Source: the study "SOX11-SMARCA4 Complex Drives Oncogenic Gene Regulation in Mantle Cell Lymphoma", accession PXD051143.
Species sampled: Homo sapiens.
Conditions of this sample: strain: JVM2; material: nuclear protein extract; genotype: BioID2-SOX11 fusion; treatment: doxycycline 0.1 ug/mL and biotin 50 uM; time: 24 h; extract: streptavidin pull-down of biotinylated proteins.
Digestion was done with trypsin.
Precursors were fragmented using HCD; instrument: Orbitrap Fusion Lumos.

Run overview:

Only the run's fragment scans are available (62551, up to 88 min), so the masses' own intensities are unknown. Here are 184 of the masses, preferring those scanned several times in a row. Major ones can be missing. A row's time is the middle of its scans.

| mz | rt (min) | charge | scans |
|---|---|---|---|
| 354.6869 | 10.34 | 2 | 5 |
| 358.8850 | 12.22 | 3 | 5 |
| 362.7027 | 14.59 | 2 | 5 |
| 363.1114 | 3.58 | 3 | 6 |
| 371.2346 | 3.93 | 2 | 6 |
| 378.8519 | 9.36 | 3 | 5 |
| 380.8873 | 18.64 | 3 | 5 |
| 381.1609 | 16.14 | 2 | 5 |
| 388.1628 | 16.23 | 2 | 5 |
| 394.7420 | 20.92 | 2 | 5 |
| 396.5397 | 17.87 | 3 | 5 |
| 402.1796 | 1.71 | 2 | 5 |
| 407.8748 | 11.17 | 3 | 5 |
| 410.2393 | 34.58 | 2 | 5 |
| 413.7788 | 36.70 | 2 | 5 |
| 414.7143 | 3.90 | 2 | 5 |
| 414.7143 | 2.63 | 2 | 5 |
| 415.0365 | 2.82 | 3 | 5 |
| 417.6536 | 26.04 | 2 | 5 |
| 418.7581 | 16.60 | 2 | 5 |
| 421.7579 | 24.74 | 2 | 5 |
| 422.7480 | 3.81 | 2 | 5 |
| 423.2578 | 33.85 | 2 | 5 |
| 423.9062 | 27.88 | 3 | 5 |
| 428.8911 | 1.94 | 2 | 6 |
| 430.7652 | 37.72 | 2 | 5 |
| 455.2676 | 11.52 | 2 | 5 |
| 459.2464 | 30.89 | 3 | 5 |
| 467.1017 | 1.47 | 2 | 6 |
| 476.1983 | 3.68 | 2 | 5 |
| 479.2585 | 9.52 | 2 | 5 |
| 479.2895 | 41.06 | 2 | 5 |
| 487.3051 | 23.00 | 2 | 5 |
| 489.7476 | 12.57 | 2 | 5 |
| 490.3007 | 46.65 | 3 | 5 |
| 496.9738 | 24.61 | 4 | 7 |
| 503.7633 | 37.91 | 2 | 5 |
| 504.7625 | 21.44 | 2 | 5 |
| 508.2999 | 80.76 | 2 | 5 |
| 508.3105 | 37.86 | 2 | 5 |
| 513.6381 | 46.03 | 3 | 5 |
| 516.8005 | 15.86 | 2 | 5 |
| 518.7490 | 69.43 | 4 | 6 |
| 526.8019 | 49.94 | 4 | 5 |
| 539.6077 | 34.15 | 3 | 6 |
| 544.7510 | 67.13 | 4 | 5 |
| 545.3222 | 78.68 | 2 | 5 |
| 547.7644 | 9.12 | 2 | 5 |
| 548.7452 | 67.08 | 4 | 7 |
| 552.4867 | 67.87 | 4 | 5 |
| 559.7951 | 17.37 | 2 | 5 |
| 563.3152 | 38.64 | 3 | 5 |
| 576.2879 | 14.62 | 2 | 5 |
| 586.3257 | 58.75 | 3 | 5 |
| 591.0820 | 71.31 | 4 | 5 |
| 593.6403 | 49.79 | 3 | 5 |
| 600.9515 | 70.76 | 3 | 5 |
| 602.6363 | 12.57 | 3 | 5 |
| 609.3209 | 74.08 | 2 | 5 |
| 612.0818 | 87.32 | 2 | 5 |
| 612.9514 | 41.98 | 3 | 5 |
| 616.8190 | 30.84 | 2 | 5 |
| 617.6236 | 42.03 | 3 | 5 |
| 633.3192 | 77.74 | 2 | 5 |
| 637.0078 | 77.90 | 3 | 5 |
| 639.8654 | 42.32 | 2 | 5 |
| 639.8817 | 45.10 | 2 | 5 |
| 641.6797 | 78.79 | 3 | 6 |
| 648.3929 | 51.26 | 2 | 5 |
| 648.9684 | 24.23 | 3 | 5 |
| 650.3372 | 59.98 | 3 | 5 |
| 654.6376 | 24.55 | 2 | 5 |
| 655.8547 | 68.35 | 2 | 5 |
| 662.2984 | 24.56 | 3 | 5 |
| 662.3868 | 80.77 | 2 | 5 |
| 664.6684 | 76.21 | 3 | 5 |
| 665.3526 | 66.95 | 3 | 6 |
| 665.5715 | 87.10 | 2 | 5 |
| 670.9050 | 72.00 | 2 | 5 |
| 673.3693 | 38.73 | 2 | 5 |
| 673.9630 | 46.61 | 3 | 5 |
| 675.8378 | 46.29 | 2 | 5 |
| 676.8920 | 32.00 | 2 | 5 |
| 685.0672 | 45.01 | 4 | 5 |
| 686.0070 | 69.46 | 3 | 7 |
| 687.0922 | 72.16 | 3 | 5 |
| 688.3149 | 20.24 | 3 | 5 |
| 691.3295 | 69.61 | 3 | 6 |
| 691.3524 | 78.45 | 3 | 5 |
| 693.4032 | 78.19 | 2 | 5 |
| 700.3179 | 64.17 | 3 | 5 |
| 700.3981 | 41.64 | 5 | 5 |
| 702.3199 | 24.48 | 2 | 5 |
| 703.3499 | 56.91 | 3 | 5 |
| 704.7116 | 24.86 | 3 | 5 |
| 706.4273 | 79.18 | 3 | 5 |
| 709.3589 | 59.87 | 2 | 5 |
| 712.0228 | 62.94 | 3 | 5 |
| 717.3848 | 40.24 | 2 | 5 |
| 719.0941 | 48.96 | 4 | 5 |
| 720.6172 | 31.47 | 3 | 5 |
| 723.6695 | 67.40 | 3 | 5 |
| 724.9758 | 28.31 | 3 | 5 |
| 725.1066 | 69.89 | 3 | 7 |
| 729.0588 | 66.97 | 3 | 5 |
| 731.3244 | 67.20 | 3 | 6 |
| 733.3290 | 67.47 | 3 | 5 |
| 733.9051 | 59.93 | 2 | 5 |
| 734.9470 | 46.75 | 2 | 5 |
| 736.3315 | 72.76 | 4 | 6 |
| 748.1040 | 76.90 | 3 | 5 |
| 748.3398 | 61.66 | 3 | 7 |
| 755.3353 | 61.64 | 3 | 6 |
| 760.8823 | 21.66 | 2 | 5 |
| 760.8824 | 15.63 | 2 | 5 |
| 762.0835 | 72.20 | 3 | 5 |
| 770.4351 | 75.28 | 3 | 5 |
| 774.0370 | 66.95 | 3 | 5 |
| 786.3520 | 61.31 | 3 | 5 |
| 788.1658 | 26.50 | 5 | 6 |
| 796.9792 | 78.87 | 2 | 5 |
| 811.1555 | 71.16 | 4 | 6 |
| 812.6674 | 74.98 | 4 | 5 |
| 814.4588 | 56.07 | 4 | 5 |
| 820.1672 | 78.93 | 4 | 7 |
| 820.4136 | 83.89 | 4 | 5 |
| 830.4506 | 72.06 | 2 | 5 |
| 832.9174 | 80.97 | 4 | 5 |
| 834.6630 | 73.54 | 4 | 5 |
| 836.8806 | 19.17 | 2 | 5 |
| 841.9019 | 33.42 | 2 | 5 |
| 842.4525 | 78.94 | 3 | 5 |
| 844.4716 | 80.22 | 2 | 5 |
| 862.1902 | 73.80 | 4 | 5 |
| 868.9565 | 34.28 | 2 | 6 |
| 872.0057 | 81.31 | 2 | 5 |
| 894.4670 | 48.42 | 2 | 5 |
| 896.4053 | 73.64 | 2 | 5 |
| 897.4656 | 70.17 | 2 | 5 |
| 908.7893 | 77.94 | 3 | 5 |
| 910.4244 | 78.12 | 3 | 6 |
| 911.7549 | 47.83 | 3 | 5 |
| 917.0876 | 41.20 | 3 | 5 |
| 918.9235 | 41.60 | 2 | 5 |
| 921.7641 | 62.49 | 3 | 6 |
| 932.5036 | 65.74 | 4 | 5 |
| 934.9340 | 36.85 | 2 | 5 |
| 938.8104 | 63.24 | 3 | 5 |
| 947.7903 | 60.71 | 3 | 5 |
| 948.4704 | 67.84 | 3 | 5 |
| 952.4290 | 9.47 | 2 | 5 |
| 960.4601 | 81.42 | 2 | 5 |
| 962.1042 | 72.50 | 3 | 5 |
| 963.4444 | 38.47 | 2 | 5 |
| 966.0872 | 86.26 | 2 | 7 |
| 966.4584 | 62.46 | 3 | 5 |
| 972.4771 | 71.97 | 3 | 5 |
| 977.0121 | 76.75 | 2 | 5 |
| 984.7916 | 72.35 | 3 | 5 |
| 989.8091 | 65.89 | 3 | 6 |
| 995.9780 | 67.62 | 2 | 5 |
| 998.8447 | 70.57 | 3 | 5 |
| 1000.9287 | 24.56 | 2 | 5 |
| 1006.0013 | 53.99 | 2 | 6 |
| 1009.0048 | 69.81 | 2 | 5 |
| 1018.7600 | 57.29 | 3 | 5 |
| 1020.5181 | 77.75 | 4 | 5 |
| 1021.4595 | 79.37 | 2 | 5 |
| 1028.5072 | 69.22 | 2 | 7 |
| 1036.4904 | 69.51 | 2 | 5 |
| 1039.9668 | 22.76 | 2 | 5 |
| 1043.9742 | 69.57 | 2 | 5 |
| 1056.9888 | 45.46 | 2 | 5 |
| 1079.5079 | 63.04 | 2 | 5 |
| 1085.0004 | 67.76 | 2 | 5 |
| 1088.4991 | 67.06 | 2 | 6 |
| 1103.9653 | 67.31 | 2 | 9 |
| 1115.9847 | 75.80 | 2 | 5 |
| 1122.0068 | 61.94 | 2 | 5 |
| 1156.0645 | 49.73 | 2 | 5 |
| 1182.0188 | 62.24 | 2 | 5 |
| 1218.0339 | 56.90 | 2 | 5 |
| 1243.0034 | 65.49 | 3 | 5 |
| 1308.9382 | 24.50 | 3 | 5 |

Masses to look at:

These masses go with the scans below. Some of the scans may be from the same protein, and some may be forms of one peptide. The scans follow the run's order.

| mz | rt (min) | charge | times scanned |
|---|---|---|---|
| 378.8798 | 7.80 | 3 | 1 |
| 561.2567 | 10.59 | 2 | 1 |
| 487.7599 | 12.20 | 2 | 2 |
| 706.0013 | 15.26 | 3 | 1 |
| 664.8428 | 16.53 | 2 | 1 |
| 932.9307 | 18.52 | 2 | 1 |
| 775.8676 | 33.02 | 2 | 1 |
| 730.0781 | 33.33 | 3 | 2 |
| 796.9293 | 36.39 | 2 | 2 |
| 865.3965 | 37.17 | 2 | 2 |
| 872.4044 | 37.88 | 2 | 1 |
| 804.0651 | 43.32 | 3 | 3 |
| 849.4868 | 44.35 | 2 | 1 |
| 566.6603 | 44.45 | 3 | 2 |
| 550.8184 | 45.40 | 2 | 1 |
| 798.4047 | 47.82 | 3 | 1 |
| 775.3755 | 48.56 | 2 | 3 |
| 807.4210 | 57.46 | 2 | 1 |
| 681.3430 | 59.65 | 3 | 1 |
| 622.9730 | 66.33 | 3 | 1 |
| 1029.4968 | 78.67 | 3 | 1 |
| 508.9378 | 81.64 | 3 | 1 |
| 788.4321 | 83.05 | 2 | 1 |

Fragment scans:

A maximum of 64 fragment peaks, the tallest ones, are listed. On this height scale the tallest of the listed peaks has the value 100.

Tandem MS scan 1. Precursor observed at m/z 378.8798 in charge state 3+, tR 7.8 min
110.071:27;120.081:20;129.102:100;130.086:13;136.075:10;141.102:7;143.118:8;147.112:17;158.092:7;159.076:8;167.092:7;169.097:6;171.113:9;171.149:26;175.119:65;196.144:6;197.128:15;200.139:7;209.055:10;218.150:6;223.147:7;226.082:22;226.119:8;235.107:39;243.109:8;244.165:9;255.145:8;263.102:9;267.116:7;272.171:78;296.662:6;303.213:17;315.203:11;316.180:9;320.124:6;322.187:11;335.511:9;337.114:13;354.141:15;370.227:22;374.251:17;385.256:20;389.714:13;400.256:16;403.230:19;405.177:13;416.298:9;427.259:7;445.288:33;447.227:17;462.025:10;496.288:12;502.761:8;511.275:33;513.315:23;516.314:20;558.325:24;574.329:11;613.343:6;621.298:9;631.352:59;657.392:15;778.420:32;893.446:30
Best hit: IKDFGEAAKR
Confidence in the match: 99%
Alternative assignments: none in contention
Source protein: Serine/threonine-protein phosphatase 1 regulatory subunit 10 (PPP1R10, Q96QC0)
Ions assigned:
175.119,y1 +R
303.213,y2 +K
374.251,y3 +A
445.288,y4 +A
223.147,y4²⁺
574.329,y5 +E
631.352,y6 +G
316.180,y6²⁺
778.420,y7 +F
389.714,y7²⁺
893.446,y8 +D
447.227,y8²⁺
511.275,y9²⁺ +K
158.092,y1-NH3
613.343,y6-H2O
502.761,y9-NH3²⁺
320.124,int(DFG)
405.177,int(FGEA)
120.081,imm. F

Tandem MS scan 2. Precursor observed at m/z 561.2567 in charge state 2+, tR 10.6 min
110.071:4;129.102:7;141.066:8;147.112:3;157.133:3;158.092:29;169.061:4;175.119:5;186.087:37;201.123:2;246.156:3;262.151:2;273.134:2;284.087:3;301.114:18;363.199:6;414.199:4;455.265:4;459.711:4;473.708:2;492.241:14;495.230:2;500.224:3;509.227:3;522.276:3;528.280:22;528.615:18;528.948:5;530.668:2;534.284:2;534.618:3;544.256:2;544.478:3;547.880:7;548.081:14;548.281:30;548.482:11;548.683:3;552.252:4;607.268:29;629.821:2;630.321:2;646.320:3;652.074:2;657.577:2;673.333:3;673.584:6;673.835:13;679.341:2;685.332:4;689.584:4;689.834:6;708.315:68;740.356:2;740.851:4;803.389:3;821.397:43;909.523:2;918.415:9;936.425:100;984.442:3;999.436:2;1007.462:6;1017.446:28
Best hit: NADLTDETSR
Confidence in the match: 99%
Alternative assignments: none in contention
Source protein: YEATS domain-containing protein 2 (YEATS2, Q9ULM3)
Ions assigned:
175.119,y1 +R
262.151,y2 +S
363.199,y3 +T
492.241,y4 +E
607.268,y5 +D
708.315,y6 +T
821.397,y7 +L
936.425,y8 +D
1007.462,y9 +A
186.087,b2 +NA
301.114,b3 +D
414.199,b4 +L
803.389,y7-H2O
918.415,y8-H2O
459.711,y8-H2O²⁺
495.230,y9-H2O²⁺
169.061,b2-NH3
284.087,b3-NH3
158.092,a2
552.252,precursor-H2O²⁺

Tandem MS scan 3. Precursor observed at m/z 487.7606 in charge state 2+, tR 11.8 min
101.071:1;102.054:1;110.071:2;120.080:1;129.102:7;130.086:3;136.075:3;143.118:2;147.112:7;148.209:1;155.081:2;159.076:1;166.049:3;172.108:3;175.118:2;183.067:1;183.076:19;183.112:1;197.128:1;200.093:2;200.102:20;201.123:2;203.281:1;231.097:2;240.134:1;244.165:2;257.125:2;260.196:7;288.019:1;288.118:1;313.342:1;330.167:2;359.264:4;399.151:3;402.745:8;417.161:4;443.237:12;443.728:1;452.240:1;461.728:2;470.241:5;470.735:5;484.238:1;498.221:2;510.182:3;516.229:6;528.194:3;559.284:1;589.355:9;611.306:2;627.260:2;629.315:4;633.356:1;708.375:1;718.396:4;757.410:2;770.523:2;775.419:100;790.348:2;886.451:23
Best hit: AQGETEVLK
Confidence in the match: 99%
Alternative assignments: none in contention
Source protein: Ribosome biogenesis protein NSA2 homolog (NSA2, O95478)
Ions assigned:
147.112,y1 +K
260.196,y2 +L
359.264,y3 +V
589.355,y5 +TE
718.396,y6 +E
775.419,y7 +G
452.240,y8²⁺ +Q
200.102,b2 +AQ
257.125,b3 +G
129.102,y1-H2O
130.086,y1-NH3
757.410,y7-H2O
886.451,y8-NH3
443.237,y8-H2O²⁺
443.728,y8-NH3²⁺
183.076,b2-NH3
172.108,a2
231.097,int(ET)
288.118,int(GET)
330.167,int(TEV)
417.161,int(GETE)
101.071,imm. Q
102.054,imm. E

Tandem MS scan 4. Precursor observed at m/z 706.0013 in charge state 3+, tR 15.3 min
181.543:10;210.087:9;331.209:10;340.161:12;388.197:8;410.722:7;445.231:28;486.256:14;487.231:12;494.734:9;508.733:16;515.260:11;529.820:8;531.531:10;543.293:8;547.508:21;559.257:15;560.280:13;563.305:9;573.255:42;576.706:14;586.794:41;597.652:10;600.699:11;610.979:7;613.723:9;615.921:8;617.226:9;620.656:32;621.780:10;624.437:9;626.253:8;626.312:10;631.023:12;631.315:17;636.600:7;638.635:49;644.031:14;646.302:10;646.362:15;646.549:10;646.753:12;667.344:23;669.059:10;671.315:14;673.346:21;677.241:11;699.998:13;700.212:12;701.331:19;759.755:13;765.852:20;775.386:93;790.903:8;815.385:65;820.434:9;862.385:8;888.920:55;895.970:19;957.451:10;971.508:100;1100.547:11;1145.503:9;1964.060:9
Best hit: ASS[Phospho]PIKQSHEPVPDTSVEK
Confidence in the match: 60%
Alternative assignments: AS[Phospho]SPIKQSHEPVPDTSVEK 25%; anything else 15%
Too few site-determining ions to place the modification firmly.
Source protein: YEATS domain-containing protein 2 (YEATS2, Q9ULM3)
Ions assigned under the best match:
563.305,y5
775.386,y7 +PD
388.197,y7²⁺
971.508,y9 +PV
486.256,y9²⁺
1100.547,y10 +E
790.903,y14²⁺
895.970,y16²⁺ +PI
597.652,y16³⁺
508.733,b9²⁺
1145.503,b10 +E
573.255,b10²⁺
621.780,b11²⁺ +P
671.315,b12²⁺ +V
445.231,y4-NH3
646.302,b6-H2O
673.346,precursor-H3PO4³⁺
699.998,precursor-H2O³⁺

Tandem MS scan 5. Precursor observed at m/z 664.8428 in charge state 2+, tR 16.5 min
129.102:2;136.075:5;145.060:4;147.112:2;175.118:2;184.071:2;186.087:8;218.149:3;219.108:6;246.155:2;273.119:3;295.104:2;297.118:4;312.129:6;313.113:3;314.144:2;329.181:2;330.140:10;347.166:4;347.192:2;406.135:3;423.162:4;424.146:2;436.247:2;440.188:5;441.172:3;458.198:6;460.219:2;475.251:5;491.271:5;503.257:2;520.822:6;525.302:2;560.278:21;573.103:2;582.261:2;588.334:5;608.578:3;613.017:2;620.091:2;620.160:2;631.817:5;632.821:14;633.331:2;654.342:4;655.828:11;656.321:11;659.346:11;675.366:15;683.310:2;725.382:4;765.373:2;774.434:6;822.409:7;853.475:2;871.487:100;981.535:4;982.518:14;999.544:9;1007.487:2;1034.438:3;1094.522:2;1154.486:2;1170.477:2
Best hit: GSGQQPVSLQEAK
Confidence in the match: 99%
Alternative assignments: none in contention
Source protein: Enhancer of polycomb homolog 1 (EPC1, Q9H2F5)
Ions assigned:
147.112,y1 +K
218.149,y2 +A
347.192,y3 +E
475.251,y4 +Q
588.334,y5 +L
675.366,y6 +S
774.434,y7 +V
871.487,y8 +P
436.247,y8²⁺
999.544,y9 +Q
145.060,b2 +GS
330.140,b4 +GQ
458.198,b5 +Q
129.102,y1-H2O
329.181,y3-H2O
853.475,y8-H2O
981.535,y9-H2O
982.518,y9-NH3
491.271,y9-H2O²⁺
184.071,b3-H2O
312.129,b4-H2O
313.113,b4-NH3
440.188,b5-H2O
441.172,b5-NH3
186.087,int(GQ)
273.119,int(SGQ)
314.144,int(GQQ)
525.302,int(PVSLQ)
654.342,int(PVSLQE)

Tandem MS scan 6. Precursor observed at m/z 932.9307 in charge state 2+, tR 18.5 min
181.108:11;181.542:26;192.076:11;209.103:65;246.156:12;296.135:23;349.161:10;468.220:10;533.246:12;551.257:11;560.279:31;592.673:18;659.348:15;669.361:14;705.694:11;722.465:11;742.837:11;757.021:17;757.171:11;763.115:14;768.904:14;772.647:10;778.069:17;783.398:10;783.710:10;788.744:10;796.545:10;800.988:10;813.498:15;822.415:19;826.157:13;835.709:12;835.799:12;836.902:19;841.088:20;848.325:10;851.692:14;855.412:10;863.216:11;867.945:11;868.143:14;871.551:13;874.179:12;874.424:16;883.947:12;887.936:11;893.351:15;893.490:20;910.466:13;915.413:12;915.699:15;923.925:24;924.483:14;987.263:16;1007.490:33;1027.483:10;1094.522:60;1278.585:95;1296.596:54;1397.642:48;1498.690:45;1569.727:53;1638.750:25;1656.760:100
Best hit: REEGDPSPHSGGVC[Carbamidomethyl]KPK[Formyl]
Confidence in the match: 25%
Alternative assignments: anything else 75%
Source protein: Nuclear receptor corepressor 1 (NCOR1, O75376), if the peptide is right
Ions assigned:
560.279,y4
659.348,y5 +V
1094.522,y10
923.925,precursor-H2O²⁺

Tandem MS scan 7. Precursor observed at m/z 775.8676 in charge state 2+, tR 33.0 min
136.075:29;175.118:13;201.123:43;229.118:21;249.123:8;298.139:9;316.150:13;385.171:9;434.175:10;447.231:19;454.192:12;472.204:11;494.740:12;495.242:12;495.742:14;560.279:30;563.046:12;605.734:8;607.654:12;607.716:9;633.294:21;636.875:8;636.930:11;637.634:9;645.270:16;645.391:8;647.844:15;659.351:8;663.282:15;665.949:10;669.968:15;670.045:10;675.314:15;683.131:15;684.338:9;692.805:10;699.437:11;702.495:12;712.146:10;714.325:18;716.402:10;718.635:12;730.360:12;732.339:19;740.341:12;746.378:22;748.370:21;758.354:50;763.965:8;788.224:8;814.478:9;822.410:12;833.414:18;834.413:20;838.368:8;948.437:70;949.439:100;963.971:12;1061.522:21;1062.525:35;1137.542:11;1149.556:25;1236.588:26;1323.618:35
Best hit: DISSSLN[Deamidated]SLADSNAR
Confidence in the match: 99%
Alternative assignments: none in contention
Source protein: Metastasis-associated protein MTA2 (MTA2, O94776)
Ions assigned:
175.118,y1 +R
447.231,y4 +SNA
633.294,y6 +AD
746.378,y7 +L
833.414,y8 +S
948.437,y9 +N[Deamidated]
1061.522,y10 +L
229.118,b2 +DI
316.150,b3 +S
298.139,b3-H2O
385.171,b4-H2O
472.204,b5-H2O
201.123,a2

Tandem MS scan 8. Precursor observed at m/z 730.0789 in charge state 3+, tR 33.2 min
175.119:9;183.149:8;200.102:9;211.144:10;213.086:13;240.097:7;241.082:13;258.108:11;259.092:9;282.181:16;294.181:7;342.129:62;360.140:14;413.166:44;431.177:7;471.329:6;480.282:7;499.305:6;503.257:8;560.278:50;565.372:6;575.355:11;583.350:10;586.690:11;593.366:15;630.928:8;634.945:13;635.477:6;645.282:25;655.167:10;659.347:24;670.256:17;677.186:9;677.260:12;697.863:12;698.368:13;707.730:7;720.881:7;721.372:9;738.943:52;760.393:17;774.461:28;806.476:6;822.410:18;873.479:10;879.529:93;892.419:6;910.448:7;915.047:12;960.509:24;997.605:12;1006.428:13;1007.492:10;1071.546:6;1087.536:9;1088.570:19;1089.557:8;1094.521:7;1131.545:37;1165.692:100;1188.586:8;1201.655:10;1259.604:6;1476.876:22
Best hit: [Acetyl]-SETAPLAPTIPAPAEKTPVKK
Confidence in the match: 90%
Alternative assignments: none in contention
Source protein: Histone H1.3 (H1-3, P16402)
Ions assigned:
471.329,y4
997.605,y9
499.305,y9²⁺
1165.692,y11 +PA
583.350,y11²⁺
1476.876,y14 +PTI
738.943,y14²⁺
774.461,y15²⁺ +A
879.529,y17²⁺ +PL
915.047,y18²⁺ +A
259.092,b2 +[Acetyl]-SE
360.140,b3 +T
431.177,b4 +A
910.448,b9
241.082,b2-H2O
342.129,b3-H2O
413.166,b4-H2O
183.149,int(PL-CO)
211.144,int(PL)
282.181,int(APL)
480.282,int(PLAPT)
593.366,int(PLAPTI)

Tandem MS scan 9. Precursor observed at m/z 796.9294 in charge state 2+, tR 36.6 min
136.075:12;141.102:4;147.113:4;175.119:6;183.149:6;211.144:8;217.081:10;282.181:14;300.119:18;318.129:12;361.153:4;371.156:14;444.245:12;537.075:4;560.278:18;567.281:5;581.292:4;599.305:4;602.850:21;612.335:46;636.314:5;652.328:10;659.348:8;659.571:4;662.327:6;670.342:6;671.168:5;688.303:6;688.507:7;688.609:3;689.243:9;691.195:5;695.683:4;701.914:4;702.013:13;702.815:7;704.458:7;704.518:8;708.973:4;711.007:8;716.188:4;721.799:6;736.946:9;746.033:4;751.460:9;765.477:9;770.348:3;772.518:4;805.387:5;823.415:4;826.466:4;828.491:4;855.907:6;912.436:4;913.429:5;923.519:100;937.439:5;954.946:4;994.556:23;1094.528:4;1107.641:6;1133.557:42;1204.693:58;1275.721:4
Best hit: SETAPLAPTIPAPAEK
Confidence in the match: 99%
Alternative assignments: none in contention
Source protein: Histone H1.3 (H1-3, P16402)
Ions assigned:
147.113,y1 +K
444.245,y4 +PAE
612.335,y6 +PA
826.466,y8 +TI
923.519,y9 +P
994.556,y10 +A
1107.641,y11 +L
1204.693,y12 +P
602.850,y12²⁺
1275.721,y13 +A
217.081,b2 +SE
318.129,b3 +T
599.305,b6 +APL
670.342,b7 +A
300.119,b3-H2O
371.156,b4-H2O
581.292,b6-H2O
652.328,b7-H2O
183.149,int(PL-CO)
211.144,int(PL)
282.181,int(APL)

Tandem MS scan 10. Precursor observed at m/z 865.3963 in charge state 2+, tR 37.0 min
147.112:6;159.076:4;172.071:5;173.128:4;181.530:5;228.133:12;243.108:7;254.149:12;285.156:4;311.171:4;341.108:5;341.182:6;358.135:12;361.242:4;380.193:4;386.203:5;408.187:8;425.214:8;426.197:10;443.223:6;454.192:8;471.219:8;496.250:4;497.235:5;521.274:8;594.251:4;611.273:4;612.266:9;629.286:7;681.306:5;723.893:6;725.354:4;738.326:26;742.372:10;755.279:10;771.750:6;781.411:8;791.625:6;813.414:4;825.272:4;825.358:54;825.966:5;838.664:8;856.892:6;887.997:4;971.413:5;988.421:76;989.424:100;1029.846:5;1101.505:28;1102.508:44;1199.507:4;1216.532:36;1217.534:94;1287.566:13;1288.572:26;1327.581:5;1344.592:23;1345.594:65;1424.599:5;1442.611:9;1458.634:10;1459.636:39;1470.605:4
Best hit: ASLNGADIYSGC[Carbamidomethyl]C[Carbamidomethyl]TLK
Confidence in the match: 99%
Alternative assignments: none in contention
Source protein: Heterogeneous nuclear ribonucleoprotein L (HNRNPL, P14866)
Ions assigned:
147.112,y1 +K
361.242,y3 +TL
521.274,y4 +C[Carbamidomethyl]
681.306,y5 +C[Carbamidomethyl]
738.326,y6 +G
825.358,y7 +S
988.421,y8 +Y
1101.505,y9 +I
1216.532,y10 +D
1287.566,y11 +A
1344.592,y12 +G
1458.634,y13 +N
159.076,b2 +AS
386.203,b4 +LN
443.223,b5 +G
629.286,b7 +AD
742.372,b8 +I
1470.605,b14
1199.507,y10-NH3
254.149,b3-H2O
425.214,b5-H2O
426.197,b5-NH3
496.250,b6-H2O
497.235,b6-NH3
611.273,b7-H2O
612.266,b7-NH3
1442.611,a14
172.071,int(NG)
228.133,int(LN)
243.108,int(NGA)
285.156,int(LNG)
358.135,int(NGAD)

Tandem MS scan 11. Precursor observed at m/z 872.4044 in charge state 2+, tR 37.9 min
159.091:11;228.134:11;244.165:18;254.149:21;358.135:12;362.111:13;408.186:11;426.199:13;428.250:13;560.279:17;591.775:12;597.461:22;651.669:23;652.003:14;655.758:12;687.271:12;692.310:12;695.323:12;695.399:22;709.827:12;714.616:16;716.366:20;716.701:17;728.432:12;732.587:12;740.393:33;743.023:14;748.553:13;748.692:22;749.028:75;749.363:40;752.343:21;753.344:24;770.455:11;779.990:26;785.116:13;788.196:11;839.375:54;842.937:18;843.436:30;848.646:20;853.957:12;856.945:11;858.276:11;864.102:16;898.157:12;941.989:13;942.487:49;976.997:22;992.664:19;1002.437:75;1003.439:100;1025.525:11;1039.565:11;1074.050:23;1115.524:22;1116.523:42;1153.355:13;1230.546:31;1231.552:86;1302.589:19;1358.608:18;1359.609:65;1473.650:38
Best hit: ASLNGADIYSGC[Carbamidomethyl]C[Propionamide]TLK
Confidence in the match: 40%
Alternative assignments: anything else 60%
Source protein: Heterogeneous nuclear ribonucleoprotein L (HNRNPL, P14866), if the peptide is right
Ions assigned:
695.323,y5
752.343,y6 +G
839.375,y7 +S
1002.437,y8 +Y
1115.524,y9 +I
1230.546,y10 +D
1358.608,y12 +GA
254.149,b3-H2O
426.199,b5-NH3
244.165,a3

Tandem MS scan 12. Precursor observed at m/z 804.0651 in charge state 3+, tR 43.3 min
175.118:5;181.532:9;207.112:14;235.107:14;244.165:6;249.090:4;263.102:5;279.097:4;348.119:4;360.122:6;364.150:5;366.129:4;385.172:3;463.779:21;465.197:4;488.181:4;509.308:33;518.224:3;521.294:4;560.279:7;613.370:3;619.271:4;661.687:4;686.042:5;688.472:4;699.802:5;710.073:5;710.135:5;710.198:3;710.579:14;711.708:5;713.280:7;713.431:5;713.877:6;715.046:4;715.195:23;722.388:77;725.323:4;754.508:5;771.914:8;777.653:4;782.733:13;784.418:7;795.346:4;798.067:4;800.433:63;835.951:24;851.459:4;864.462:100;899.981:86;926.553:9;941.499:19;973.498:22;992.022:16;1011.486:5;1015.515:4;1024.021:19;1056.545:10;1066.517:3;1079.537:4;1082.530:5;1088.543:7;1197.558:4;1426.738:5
Best hit: AYETM[Oxidation]AGAGVPFSAN[Deamidated]GRPLASGIR
Confidence in the match: 99%
Alternative assignments: none in contention
Source protein: Metastasis-associated protein MTA2 (MTA2, O94776)
Ions assigned:
175.118,y1 +R
713.431,y7
926.553,y9 +GR
463.779,y9²⁺
521.294,y10²⁺ +N[Deamidated]
722.388,y14²⁺
800.433,y16²⁺ +GV
835.951,y17²⁺ +A
864.462,y18²⁺ +G
899.981,y19²⁺ +A
973.498,y20²⁺ +M[Oxidation]
1024.021,y21²⁺ +T
1088.543,y22²⁺ +E
235.107,b2 +AY
364.150,b3 +E
465.197,b4 +T
1426.738,y14-NH3
713.877,y14-NH3²⁺
941.499,y20-CH4SO²⁺
992.022,y21-CH4SO²⁺
1015.515,y21-NH3²⁺
1056.545,y22-CH4SO²⁺
1079.537,y22-H2O²⁺
619.271,b6-CH4SO
207.112,a2
782.733,precursor-CH4SO³⁺
798.067,precursor-H2O³⁺
249.090,int(TM[Oxidation])
518.224,int(PFSAN[Deamidated])

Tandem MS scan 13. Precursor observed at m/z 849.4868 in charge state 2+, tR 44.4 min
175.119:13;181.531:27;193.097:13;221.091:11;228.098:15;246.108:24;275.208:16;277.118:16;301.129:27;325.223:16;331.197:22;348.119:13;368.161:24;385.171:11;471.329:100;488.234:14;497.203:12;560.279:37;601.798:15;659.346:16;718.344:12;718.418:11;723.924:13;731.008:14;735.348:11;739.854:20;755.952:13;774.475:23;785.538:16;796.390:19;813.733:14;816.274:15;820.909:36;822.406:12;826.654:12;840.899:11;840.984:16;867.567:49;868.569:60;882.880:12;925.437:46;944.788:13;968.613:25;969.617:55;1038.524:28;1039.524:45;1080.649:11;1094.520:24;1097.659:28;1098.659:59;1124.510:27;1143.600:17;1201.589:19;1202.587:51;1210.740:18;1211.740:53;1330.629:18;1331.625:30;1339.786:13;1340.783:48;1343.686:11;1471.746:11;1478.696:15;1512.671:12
Best hit: STGLELETPSLVPVKK
Confidence in the match: 99%
Alternative assignments: none in contention
Source protein: Serine/threonine-protein phosphatase 1 regulatory subunit 10 (PPP1R10, Q96QC0)
Ions assigned:
275.208,y2 +KK
471.329,y4 +PV
867.567,y8
968.613,y9 +T
1097.659,y10 +E
1210.740,y11 +L
1339.786,y12 +E
246.108,b3 +STG
488.234,b5 +LE
718.418,y13-NH3²⁺
228.098,b3-H2O
325.223,int(PVK)
Looks chimeric with: GYFEYIEENKYSR (2+), giving y1 175.119, b2 221.091, b3 368.161, b4 497.203, y6 796.390, y7 925.437, y8 1038.524, y9 1201.589, y10 1330.629

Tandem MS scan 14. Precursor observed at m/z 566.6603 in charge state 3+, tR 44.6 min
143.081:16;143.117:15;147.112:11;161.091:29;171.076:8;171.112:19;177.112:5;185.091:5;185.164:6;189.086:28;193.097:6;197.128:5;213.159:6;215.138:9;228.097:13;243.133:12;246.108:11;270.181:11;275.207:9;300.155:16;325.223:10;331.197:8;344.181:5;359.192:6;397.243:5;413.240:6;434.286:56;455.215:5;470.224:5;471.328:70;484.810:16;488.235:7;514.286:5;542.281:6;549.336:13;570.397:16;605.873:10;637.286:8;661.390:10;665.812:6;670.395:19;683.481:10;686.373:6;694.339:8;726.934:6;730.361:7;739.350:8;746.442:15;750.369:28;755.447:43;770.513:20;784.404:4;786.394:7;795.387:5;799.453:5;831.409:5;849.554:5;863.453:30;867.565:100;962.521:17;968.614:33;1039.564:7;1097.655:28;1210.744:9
Same neutral mass as scan 13, at another charge and at about the same time. Recurring here: scan 13's b3, b5, y2, y4, y8, y9, y10 and y11.
Best hit: STGLELETPSLVPVKK
Confidence in the match: 99%
Alternative assignments: none in contention
Source protein: Serine/threonine-protein phosphatase 1 regulatory subunit 10 (PPP1R10, Q96QC0)
Ions assigned:
147.112,y1 +K
275.207,y2 +K
471.328,y4 +PV
570.397,y5 +V
683.481,y6 +L
770.513,y7 +S
867.565,y8 +P
434.286,y8²⁺
968.614,y9 +T
484.810,y9²⁺
1097.655,y10 +E
549.336,y10²⁺
1210.744,y11 +L
605.873,y11²⁺
670.395,y12²⁺ +E
726.934,y13²⁺ +L
755.447,y14²⁺ +G
189.086,b2 +ST
246.108,b3 +G
359.192,b4 +L
488.235,b5 +E
730.361,b7 +LE
831.409,b8 +T
849.554,y8-H2O
661.390,y12-H2O²⁺
746.442,y14-H2O²⁺
171.076,b2-H2O
228.097,b3-H2O
470.224,b5-H2O
161.091,a2
331.197,a4
185.091,int(PS)
185.164,int(LV-CO)
197.128,int(VP)
213.159,int(LV)
215.138,int(LE-CO)
243.133,int(LE)
300.155,int(GLE)
325.223,int(PVK)
344.181,int(LET)
397.243,int(PSLV)
413.240,int(GLEL)
Looks chimeric with: GIVILM[Oxidation]VDEK (2+), giving b2 171.112, b3 270.181, y5 637.286, y6 750.369, y7 863.453, y8 962.521

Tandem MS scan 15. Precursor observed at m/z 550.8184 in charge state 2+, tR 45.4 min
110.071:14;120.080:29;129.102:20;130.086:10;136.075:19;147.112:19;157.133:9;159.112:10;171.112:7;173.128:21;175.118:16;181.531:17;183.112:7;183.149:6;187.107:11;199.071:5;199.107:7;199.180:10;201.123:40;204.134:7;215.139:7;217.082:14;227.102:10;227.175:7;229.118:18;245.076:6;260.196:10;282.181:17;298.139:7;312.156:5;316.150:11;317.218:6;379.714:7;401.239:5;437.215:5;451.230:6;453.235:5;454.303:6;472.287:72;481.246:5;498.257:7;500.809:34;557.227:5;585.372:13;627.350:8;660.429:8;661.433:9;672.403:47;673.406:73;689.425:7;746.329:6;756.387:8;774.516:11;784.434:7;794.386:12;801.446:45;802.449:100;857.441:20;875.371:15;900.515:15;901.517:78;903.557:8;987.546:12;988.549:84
Best hit: ISVESIPSLR
Confidence in the match: 99%
Alternative assignments: none in contention
Source protein: Nuclear receptor corepressor 1 (NCOR1, O75376)
Ions assigned:
175.118,y1 +R
472.287,y4 +PSL
585.372,y5 +I
672.403,y6 +S
801.446,y7 +E
900.515,y8 +V
987.546,y9 +S
201.123,b2 +IS
183.112,b2-H2O
282.181,b3-H2O
498.257,b5-H2O
173.128,a2
298.139,int(SVE-H2O)
316.150,int(SVE)
Looks chimeric with: DETEFYLGK (2+), giving y1 147.112, y2 204.134, b2 245.076, y3 317.218, y5 627.350, y6 756.387, y7 857.441

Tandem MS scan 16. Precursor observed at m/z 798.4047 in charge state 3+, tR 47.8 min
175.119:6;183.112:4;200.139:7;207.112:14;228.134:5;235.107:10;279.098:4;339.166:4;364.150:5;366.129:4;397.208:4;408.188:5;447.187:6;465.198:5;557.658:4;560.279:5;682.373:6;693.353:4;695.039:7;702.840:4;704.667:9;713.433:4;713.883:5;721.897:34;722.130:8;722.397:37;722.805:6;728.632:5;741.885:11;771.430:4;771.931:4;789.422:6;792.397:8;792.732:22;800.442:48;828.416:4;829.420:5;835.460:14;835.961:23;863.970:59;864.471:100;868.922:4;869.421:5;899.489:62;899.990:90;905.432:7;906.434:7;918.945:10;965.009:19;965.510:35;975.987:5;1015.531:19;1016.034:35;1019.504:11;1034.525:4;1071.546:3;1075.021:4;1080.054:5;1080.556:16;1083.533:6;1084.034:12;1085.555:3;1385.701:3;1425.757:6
Relative to scan 12, this peptide measures about 16.98 Da lighter. Shared peaks include scan 12's b2, b3, b4, y1 and y7. Shifted by that mass, divided by the ion's charge: scan 12's y20²⁺ to 965.009, y21²⁺ to 1015.531, y22²⁺ to 1080.054.
Best hit: AYETMAGAGVPFSANGRPLASGIR
Confidence in the match: 90%
Alternative assignments: none in contention
Source protein: Metastasis-associated protein MTA2 (MTA2, O94776)
Ions assigned:
175.119,y1 +R
713.433,y7
721.897,y14²⁺
771.430,y15²⁺ +V
835.460,y17²⁺ +AG
863.970,y18²⁺ +G
899.489,y19²⁺ +A
965.009,y20²⁺ +M
1015.531,y21²⁺ +T
1080.054,y22²⁺ +E
235.107,b2 +AY
364.150,b3 +E
465.198,b4 +T
1425.757,y14-NH3
1071.546,y22-NH3²⁺
447.187,b4-H2O
207.112,a2
792.397,precursor-H2O³⁺
792.732,precursor-NH3³⁺
228.134,int(AGV)
722.397,y14²⁺ 13C
771.931,y15²⁺ 13C
835.961,y17²⁺ 13C
864.471,y18²⁺ 13C
899.990,y19²⁺ 13C
965.510,y20²⁺ 13C
1016.034,y21²⁺ 13C

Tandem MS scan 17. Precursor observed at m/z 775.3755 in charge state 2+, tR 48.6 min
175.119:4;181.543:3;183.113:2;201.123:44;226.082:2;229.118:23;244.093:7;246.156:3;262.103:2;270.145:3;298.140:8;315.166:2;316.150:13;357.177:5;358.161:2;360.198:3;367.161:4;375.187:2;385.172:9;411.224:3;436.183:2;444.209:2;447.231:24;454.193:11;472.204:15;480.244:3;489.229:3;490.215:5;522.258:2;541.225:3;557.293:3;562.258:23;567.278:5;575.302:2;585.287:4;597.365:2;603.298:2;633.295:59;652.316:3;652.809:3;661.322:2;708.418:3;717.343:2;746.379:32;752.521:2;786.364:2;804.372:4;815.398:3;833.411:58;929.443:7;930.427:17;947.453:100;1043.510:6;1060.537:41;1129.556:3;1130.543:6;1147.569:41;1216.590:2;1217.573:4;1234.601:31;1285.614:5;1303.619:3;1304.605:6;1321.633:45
Compared with scan 7, the neutral mass is about 0.98 Da lighter. Shared peaks include that scan's b2, b3, y1, y4, y6, y7 and y8. Moved by the same mass: that scan's y9 to 947.453, y10 to 1060.537.
Best hit: DISSSLNSLADSNAR
Confidence in the match: 99%
Alternative assignments: none in contention
Source protein: Metastasis-associated protein MTA2 (MTA2, O94776)
Ions assigned:
175.119,y1 +R
246.156,y2 +A
360.198,y3 +N
447.231,y4 +S
562.258,y5 +D
633.295,y6 +A
746.379,y7 +L
833.411,y8 +S
947.453,y9 +N
1060.537,y10 +L
1147.569,y11 +S
1234.601,y12 +S
1321.633,y13 +S
661.322,y13²⁺
229.118,b2 +DI
316.150,b3 +S
490.215,b5 +SS
603.298,b6 +L
717.343,b7 +N
804.372,b8 +S
1304.605,b13
815.398,y8-H2O
929.443,y9-H2O
930.427,y9-NH3
1043.510,y10-NH3
522.258,y10-NH3²⁺
1129.556,y11-H2O
1130.543,y11-NH3
1216.590,y12-H2O
1217.573,y12-NH3
1303.619,y13-H2O
652.316,y13-H2O²⁺
652.809,y13-NH3²⁺
298.140,b3-H2O
385.172,b4-H2O
472.204,b5-H2O
585.287,b6-H2O
786.364,b8-H2O
201.123,a2
575.302,a6
244.093,int(SSS-H2O)
262.103,int(SSS)
315.166,int(SLN)
375.187,int(ISSS)

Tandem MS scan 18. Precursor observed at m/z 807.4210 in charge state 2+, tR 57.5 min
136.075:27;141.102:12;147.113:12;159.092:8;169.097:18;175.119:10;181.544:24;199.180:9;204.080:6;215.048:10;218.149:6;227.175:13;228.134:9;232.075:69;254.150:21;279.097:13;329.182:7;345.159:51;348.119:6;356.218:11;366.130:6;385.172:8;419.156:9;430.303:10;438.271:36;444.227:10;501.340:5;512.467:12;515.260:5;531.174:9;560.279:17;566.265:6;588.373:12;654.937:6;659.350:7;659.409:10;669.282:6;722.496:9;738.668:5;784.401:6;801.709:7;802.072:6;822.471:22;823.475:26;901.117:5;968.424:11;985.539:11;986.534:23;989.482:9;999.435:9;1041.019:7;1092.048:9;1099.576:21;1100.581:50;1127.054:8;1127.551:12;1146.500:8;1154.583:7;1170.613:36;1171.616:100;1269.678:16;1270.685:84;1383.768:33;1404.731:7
Best hit: AC[Carbamidomethyl]IVANYYASAGLLK
Confidence in the match: 99%
Alternative assignments: none in contention
Source protein: YEATS domain-containing protein 2 (YEATS2, Q9ULM3)
Ions assigned:
147.113,y1 +K
430.303,y4 +GLL
501.340,y5 +A
588.373,y6 +S
659.409,y7 +A
822.471,y8 +Y
985.539,y9 +Y
1099.576,y10 +N
1170.613,y11 +A
1269.678,y12 +V
232.075,b2 +AC[Carbamidomethyl]
345.159,b3 +I
444.227,b4 +V
515.260,b5 +A
204.080,a2
329.182,int(SAGL)
136.075,imm. Y

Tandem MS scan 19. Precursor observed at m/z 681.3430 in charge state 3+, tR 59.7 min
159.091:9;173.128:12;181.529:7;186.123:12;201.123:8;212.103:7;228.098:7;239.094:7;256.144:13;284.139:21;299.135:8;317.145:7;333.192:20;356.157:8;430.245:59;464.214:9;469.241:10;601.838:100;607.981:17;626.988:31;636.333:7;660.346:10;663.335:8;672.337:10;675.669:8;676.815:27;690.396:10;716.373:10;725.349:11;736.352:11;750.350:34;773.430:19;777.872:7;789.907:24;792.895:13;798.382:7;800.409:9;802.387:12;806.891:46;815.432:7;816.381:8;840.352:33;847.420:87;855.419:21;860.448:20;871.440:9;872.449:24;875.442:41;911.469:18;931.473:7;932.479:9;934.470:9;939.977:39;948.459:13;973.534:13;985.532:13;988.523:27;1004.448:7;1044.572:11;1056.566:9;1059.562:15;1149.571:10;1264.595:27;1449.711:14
Best hit: YGKDFNDIRQDFLPWK
Confidence in the match: 99%
Alternative assignments: none in contention
Source protein: Metastasis-associated protein MTA2 (MTA2, O94776) (or a close relative)
Ions assigned:
333.192,y2 +WK
430.245,y3 +P
690.396,y5 +FL
601.838,y9²⁺
716.373,y11²⁺ +ND
789.907,y12²⁺ +F
847.420,y13²⁺ +D
911.469,y14²⁺ +K
607.981,y14³⁺
939.977,y15²⁺ +G
626.988,y15³⁺
464.214,b4
840.352,b7 +FND
676.815,b11²⁺
750.350,b12²⁺ +F
806.891,b13²⁺ +L
855.419,b14²⁺ +P
948.459,b15²⁺ +W
931.473,y15-NH3²⁺
798.382,b13-NH3²⁺
675.669,precursor-NH3³⁺
186.123,int(GK)
256.144,int(PW-CO)
284.139,int(PW)
159.091,imm. W

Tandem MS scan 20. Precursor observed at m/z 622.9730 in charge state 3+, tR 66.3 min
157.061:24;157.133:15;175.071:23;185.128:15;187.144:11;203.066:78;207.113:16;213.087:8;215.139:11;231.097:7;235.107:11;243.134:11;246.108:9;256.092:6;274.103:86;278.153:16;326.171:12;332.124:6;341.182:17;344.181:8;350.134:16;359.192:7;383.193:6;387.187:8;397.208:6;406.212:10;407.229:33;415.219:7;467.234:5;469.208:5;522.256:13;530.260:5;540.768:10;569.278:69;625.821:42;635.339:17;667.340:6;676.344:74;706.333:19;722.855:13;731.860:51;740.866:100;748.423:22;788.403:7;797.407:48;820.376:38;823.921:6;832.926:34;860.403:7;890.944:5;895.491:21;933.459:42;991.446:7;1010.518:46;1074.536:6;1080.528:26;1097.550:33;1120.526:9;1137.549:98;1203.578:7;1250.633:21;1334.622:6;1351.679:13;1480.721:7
Best hit: SDALETLGFLNHYQMK
Confidence in the match: 99%
Alternative assignments: none in contention
Source protein: Heterogeneous nuclear ribonucleoprotein L (HNRNPL, P14866)
Ions assigned:
278.153,y2 +MK
406.212,y3 +Q
569.278,y4 +Y
706.333,y5 +H
820.376,y6 +N
933.459,y7 +L
467.234,y7²⁺
1080.528,y8 +F
540.768,y8²⁺
1137.549,y9 +G
1250.633,y10 +L
625.821,y10²⁺
1351.679,y11 +T
676.344,y11²⁺
1480.721,y12 +E
740.866,y12²⁺
797.407,y13²⁺ +L
832.926,y14²⁺ +A
203.066,b2 +SD
274.103,b3 +A
387.187,b4 +L
1120.526,y9-NH3
667.340,y11-H2O²⁺
731.860,y12-H2O²⁺
788.403,y13-H2O²⁺
823.921,y14-H2O²⁺
256.092,b3-H2O
175.071,a2
246.108,a3
359.192,a4
157.133,int(AL-CO)
185.128,int(AL)
187.144,int(TL-CO)
213.087,int(ET-H2O)
215.139,int(TL)
231.097,int(ET)
243.134,int(LE)
326.171,int(LET-H2O)
344.181,int(LET)
415.219,int(ALET)
Looks chimeric with: FSDFLLDPYK (2+), giving b2 235.107, b3 350.134, y3 407.229, y4 522.256, y5 635.339, y6 748.423, y7 895.491, y8 1010.518, y9 1097.550

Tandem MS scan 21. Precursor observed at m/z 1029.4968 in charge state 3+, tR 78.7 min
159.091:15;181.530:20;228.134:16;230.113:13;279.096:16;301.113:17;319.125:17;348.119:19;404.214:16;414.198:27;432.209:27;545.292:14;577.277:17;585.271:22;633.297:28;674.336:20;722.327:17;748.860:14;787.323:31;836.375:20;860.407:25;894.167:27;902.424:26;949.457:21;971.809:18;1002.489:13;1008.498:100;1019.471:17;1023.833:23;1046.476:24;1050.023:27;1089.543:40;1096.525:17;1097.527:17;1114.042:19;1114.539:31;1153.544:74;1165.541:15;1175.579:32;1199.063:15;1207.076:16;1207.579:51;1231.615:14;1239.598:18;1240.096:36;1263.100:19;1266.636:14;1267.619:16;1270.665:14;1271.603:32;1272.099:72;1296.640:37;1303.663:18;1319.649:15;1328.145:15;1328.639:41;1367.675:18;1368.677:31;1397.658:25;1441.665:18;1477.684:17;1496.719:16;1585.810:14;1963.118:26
Best hit: SSSGLLEWESKSDALETLGFLNHYQM[Oxidation]K
Confidence in the match: 99%
Alternative assignments: none in contention
Source protein: Heterogeneous nuclear ribonucleoprotein L (HNRNPL, P14866)
Ions assigned:
585.271,y4
722.327,y5 +H
836.375,y6 +N
949.457,y7 +L
1096.525,y8 +F
1153.544,y9 +G
577.277,y9²⁺
1266.636,y10 +L
1367.675,y11 +T
1496.719,y12 +E
748.860,y12²⁺
1114.042,y19²⁺
1207.076,y20²⁺ +W
1271.603,y21²⁺ +E
1328.145,y22²⁺ +L
319.125,b4
432.209,b5 +L
545.292,b6 +L
674.336,b7 +E
860.407,b8 +W
1477.684,b14
1089.543,y9-CH4SO
1239.598,y21-CH4SO²⁺
1263.100,y21-NH3²⁺
301.113,b4-H2O
414.198,b5-H2O
902.424,b17-NH3²⁺
404.214,a5
1023.833,precursor-NH3³⁺
159.091,imm. W
1097.527,y8 13C
1114.539,y19²⁺ 13C
1240.096,y21-CH4SO²⁺ 13C
1272.099,y21²⁺ 13C
1328.639,y22²⁺ 13C

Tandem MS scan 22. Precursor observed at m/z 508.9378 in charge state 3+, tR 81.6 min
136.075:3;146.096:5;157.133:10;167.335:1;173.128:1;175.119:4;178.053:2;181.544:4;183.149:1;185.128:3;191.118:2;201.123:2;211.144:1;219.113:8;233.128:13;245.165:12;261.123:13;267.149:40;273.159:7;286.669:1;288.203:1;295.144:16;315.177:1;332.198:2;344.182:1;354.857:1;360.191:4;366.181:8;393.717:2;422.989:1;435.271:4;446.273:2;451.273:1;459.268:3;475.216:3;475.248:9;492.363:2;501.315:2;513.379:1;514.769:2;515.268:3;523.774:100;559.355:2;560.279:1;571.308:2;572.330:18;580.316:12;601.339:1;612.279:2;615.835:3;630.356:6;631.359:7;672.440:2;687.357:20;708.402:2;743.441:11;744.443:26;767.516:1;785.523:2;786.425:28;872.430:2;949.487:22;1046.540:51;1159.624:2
Best hit: FFALPYVDHFLR
Confidence in the match: 99%
Alternative assignments: none in contention
Source protein: Large ribosomal subunit protein uL29m (MRPL47, Q9HD33)
Ions assigned:
175.119,y1 +R
288.203,y2 +L
435.271,y3 +F
572.330,y4 +H
286.669,y4²⁺
687.357,y5 +D
344.182,y5²⁺
786.425,y6 +V
393.717,y6²⁺
949.487,y7 +Y
475.248,y7²⁺
1046.540,y8 +P
523.774,y8²⁺
1159.624,y9 +L
580.316,y9²⁺
615.835,y10²⁺ +A
295.144,b2 +FF
366.181,b3 +A
514.769,y8-H2O²⁺
571.308,y9-H2O²⁺
267.149,a2
157.133,int(AL-CO)
183.149,int(LP-CO)
185.128,int(AL)
191.118,int(FA-CO)
211.144,int(LP)
219.113,int(FA)
233.128,int(PY-CO)
261.123,int(PY)
332.198,int(FAL)
360.191,int(PYV)
475.216,int(PYVD)
612.279,int(PYVDH)
136.075,imm. Y

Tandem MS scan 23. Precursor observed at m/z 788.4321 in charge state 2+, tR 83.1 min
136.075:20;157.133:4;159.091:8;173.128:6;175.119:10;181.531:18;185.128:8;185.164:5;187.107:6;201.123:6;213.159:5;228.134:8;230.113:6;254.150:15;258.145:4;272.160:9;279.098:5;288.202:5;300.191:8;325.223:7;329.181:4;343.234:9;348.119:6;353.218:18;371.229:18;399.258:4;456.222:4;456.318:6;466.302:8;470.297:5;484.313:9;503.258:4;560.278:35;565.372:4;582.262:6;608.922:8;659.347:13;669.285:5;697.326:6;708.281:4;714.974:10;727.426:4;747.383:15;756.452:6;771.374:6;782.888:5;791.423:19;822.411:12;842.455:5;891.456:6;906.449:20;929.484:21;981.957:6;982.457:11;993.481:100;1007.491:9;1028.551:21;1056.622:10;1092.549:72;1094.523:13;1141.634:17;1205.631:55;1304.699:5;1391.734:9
Best hit: LASVLVSDWM[Oxidation]AVIR
Confidence in the match: 99%
Alternative assignments: none in contention
Source protein: Serine/threonine-protein phosphatase 1 regulatory subunit 10 (PPP1R10, Q96QC0)
Ions assigned:
175.119,y1 +R
288.202,y2 +I
791.423,y6
906.449,y7 +D
993.481,y8 +S
1092.549,y9 +V
1205.631,y10 +L
1304.699,y11 +V
1391.734,y12 +S
185.128,b2 +LA
272.160,b3 +S
371.229,b4 +V
484.313,b5 +L
727.426,y6-CH4SO
842.455,y7-CH4SO
929.484,y8-CH4SO
1028.551,y9-CH4SO
1141.634,y10-CH4SO
254.150,b3-H2O
353.218,b4-H2O
466.302,b5-H2O
565.372,b6-H2O
157.133,a2
343.234,a4
456.318,a5
185.164,int(VL-CO)
187.107,int(SV)
213.159,int(VL)
258.145,int(ASV)
300.191,int(SVL)
399.258,int(SVLV)
159.091,imm. W

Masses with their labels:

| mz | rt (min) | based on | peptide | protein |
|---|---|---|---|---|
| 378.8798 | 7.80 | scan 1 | IKDFGEAAKR | PPP1R10 |
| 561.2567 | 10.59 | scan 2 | NADLTDETSR | YEATS2 |
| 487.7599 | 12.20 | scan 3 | AQGETEVLK | NSA2 |
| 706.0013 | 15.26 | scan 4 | ASS[Phospho]PIKQSHEPVPDTSVEK (site uncertain) | YEATS2 |
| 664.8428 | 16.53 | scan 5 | GSGQQPVSLQEAK | EPC1 |
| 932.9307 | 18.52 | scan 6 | REEGDPSPHSGGVC[Carbamidomethyl]KPK[Formyl] (only a guess) | NCOR1, if the peptide is right |
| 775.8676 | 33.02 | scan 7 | DISSSLN[Deamidated]SLADSNAR | MTA2 |
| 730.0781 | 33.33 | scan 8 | [Acetyl]-SETAPLAPTIPAPAEKTPVKK | H1-3 |
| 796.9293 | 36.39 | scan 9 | SETAPLAPTIPAPAEK | H1-3 |
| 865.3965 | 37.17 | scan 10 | ASLNGADIYSGC[Carbamidomethyl]C[Carbamidomethyl]TLK | HNRNPL |
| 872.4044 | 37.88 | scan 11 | ASLNGADIYSGC[Carbamidomethyl]C[Propionamide]TLK (only a guess) | HNRNPL, if the peptide is right |
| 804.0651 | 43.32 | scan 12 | AYETM[Oxidation]AGAGVPFSAN[Deamidated]GRPLASGIR | MTA2 |
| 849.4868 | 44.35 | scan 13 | STGLELETPSLVPVKK | PPP1R10 |
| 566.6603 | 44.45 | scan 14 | STGLELETPSLVPVKK | PPP1R10 |
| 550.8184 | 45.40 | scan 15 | ISVESIPSLR | NCOR1 |
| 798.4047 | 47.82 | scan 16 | AYETMAGAGVPFSANGRPLASGIR | MTA2 |
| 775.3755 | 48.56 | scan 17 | DISSSLNSLADSNAR | MTA2 |
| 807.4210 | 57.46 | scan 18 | AC[Carbamidomethyl]IVANYYASAGLLK | YEATS2 |
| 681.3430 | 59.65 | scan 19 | YGKDFNDIRQDFLPWK | MTA2 (or a close relative) |
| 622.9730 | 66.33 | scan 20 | SDALETLGFLNHYQMK | HNRNPL |
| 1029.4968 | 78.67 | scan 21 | SSSGLLEWESKSDALETLGFLNHYQM[Oxidation]K | HNRNPL |
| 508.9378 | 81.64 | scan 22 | FFALPYVDHFLR | MRPL47 |
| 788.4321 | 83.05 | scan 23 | LASVLVSDWM[Oxidation]AVIR | PPP1R10 |

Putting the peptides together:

- Scans 1, 13, 14 and 23: 3 peptides of Serine/threonine-protein phosphatase 1 regulatory subunit 10 (PPP1R10, Q96QC0). These scans cover residues 132-145, 210-225 and 426-435 of its 940 residues.
- Scans 2, 4 and 18: 3 peptides of YEATS domain-containing protein 2 (YEATS2, Q9ULM3). These scans cover residues 80-94, 194-203 and 365-383 of its 1422 residues.
- Scans 7, 12, 16, 17 and 19: 3 peptides of Metastasis-associated protein MTA2 (MTA2, O94776). These scans cover residues 50-64, 283-298 and 561-584 of its 668 residues. 1 of the peptides could also come from a close relative.
- Scans 8 and 9: 2 peptides of Histone H1.3 (H1-3, P16402). These scans cover residues 2-22 of its 221 residues.
- Scans 10, 20 and 21: 3 peptides of Heterogeneous nuclear ribonucleoprotein L (HNRNPL, P14866). These scans cover residues 249-264 and 542-568 of its 589 residues. Scan 11 may belong here too.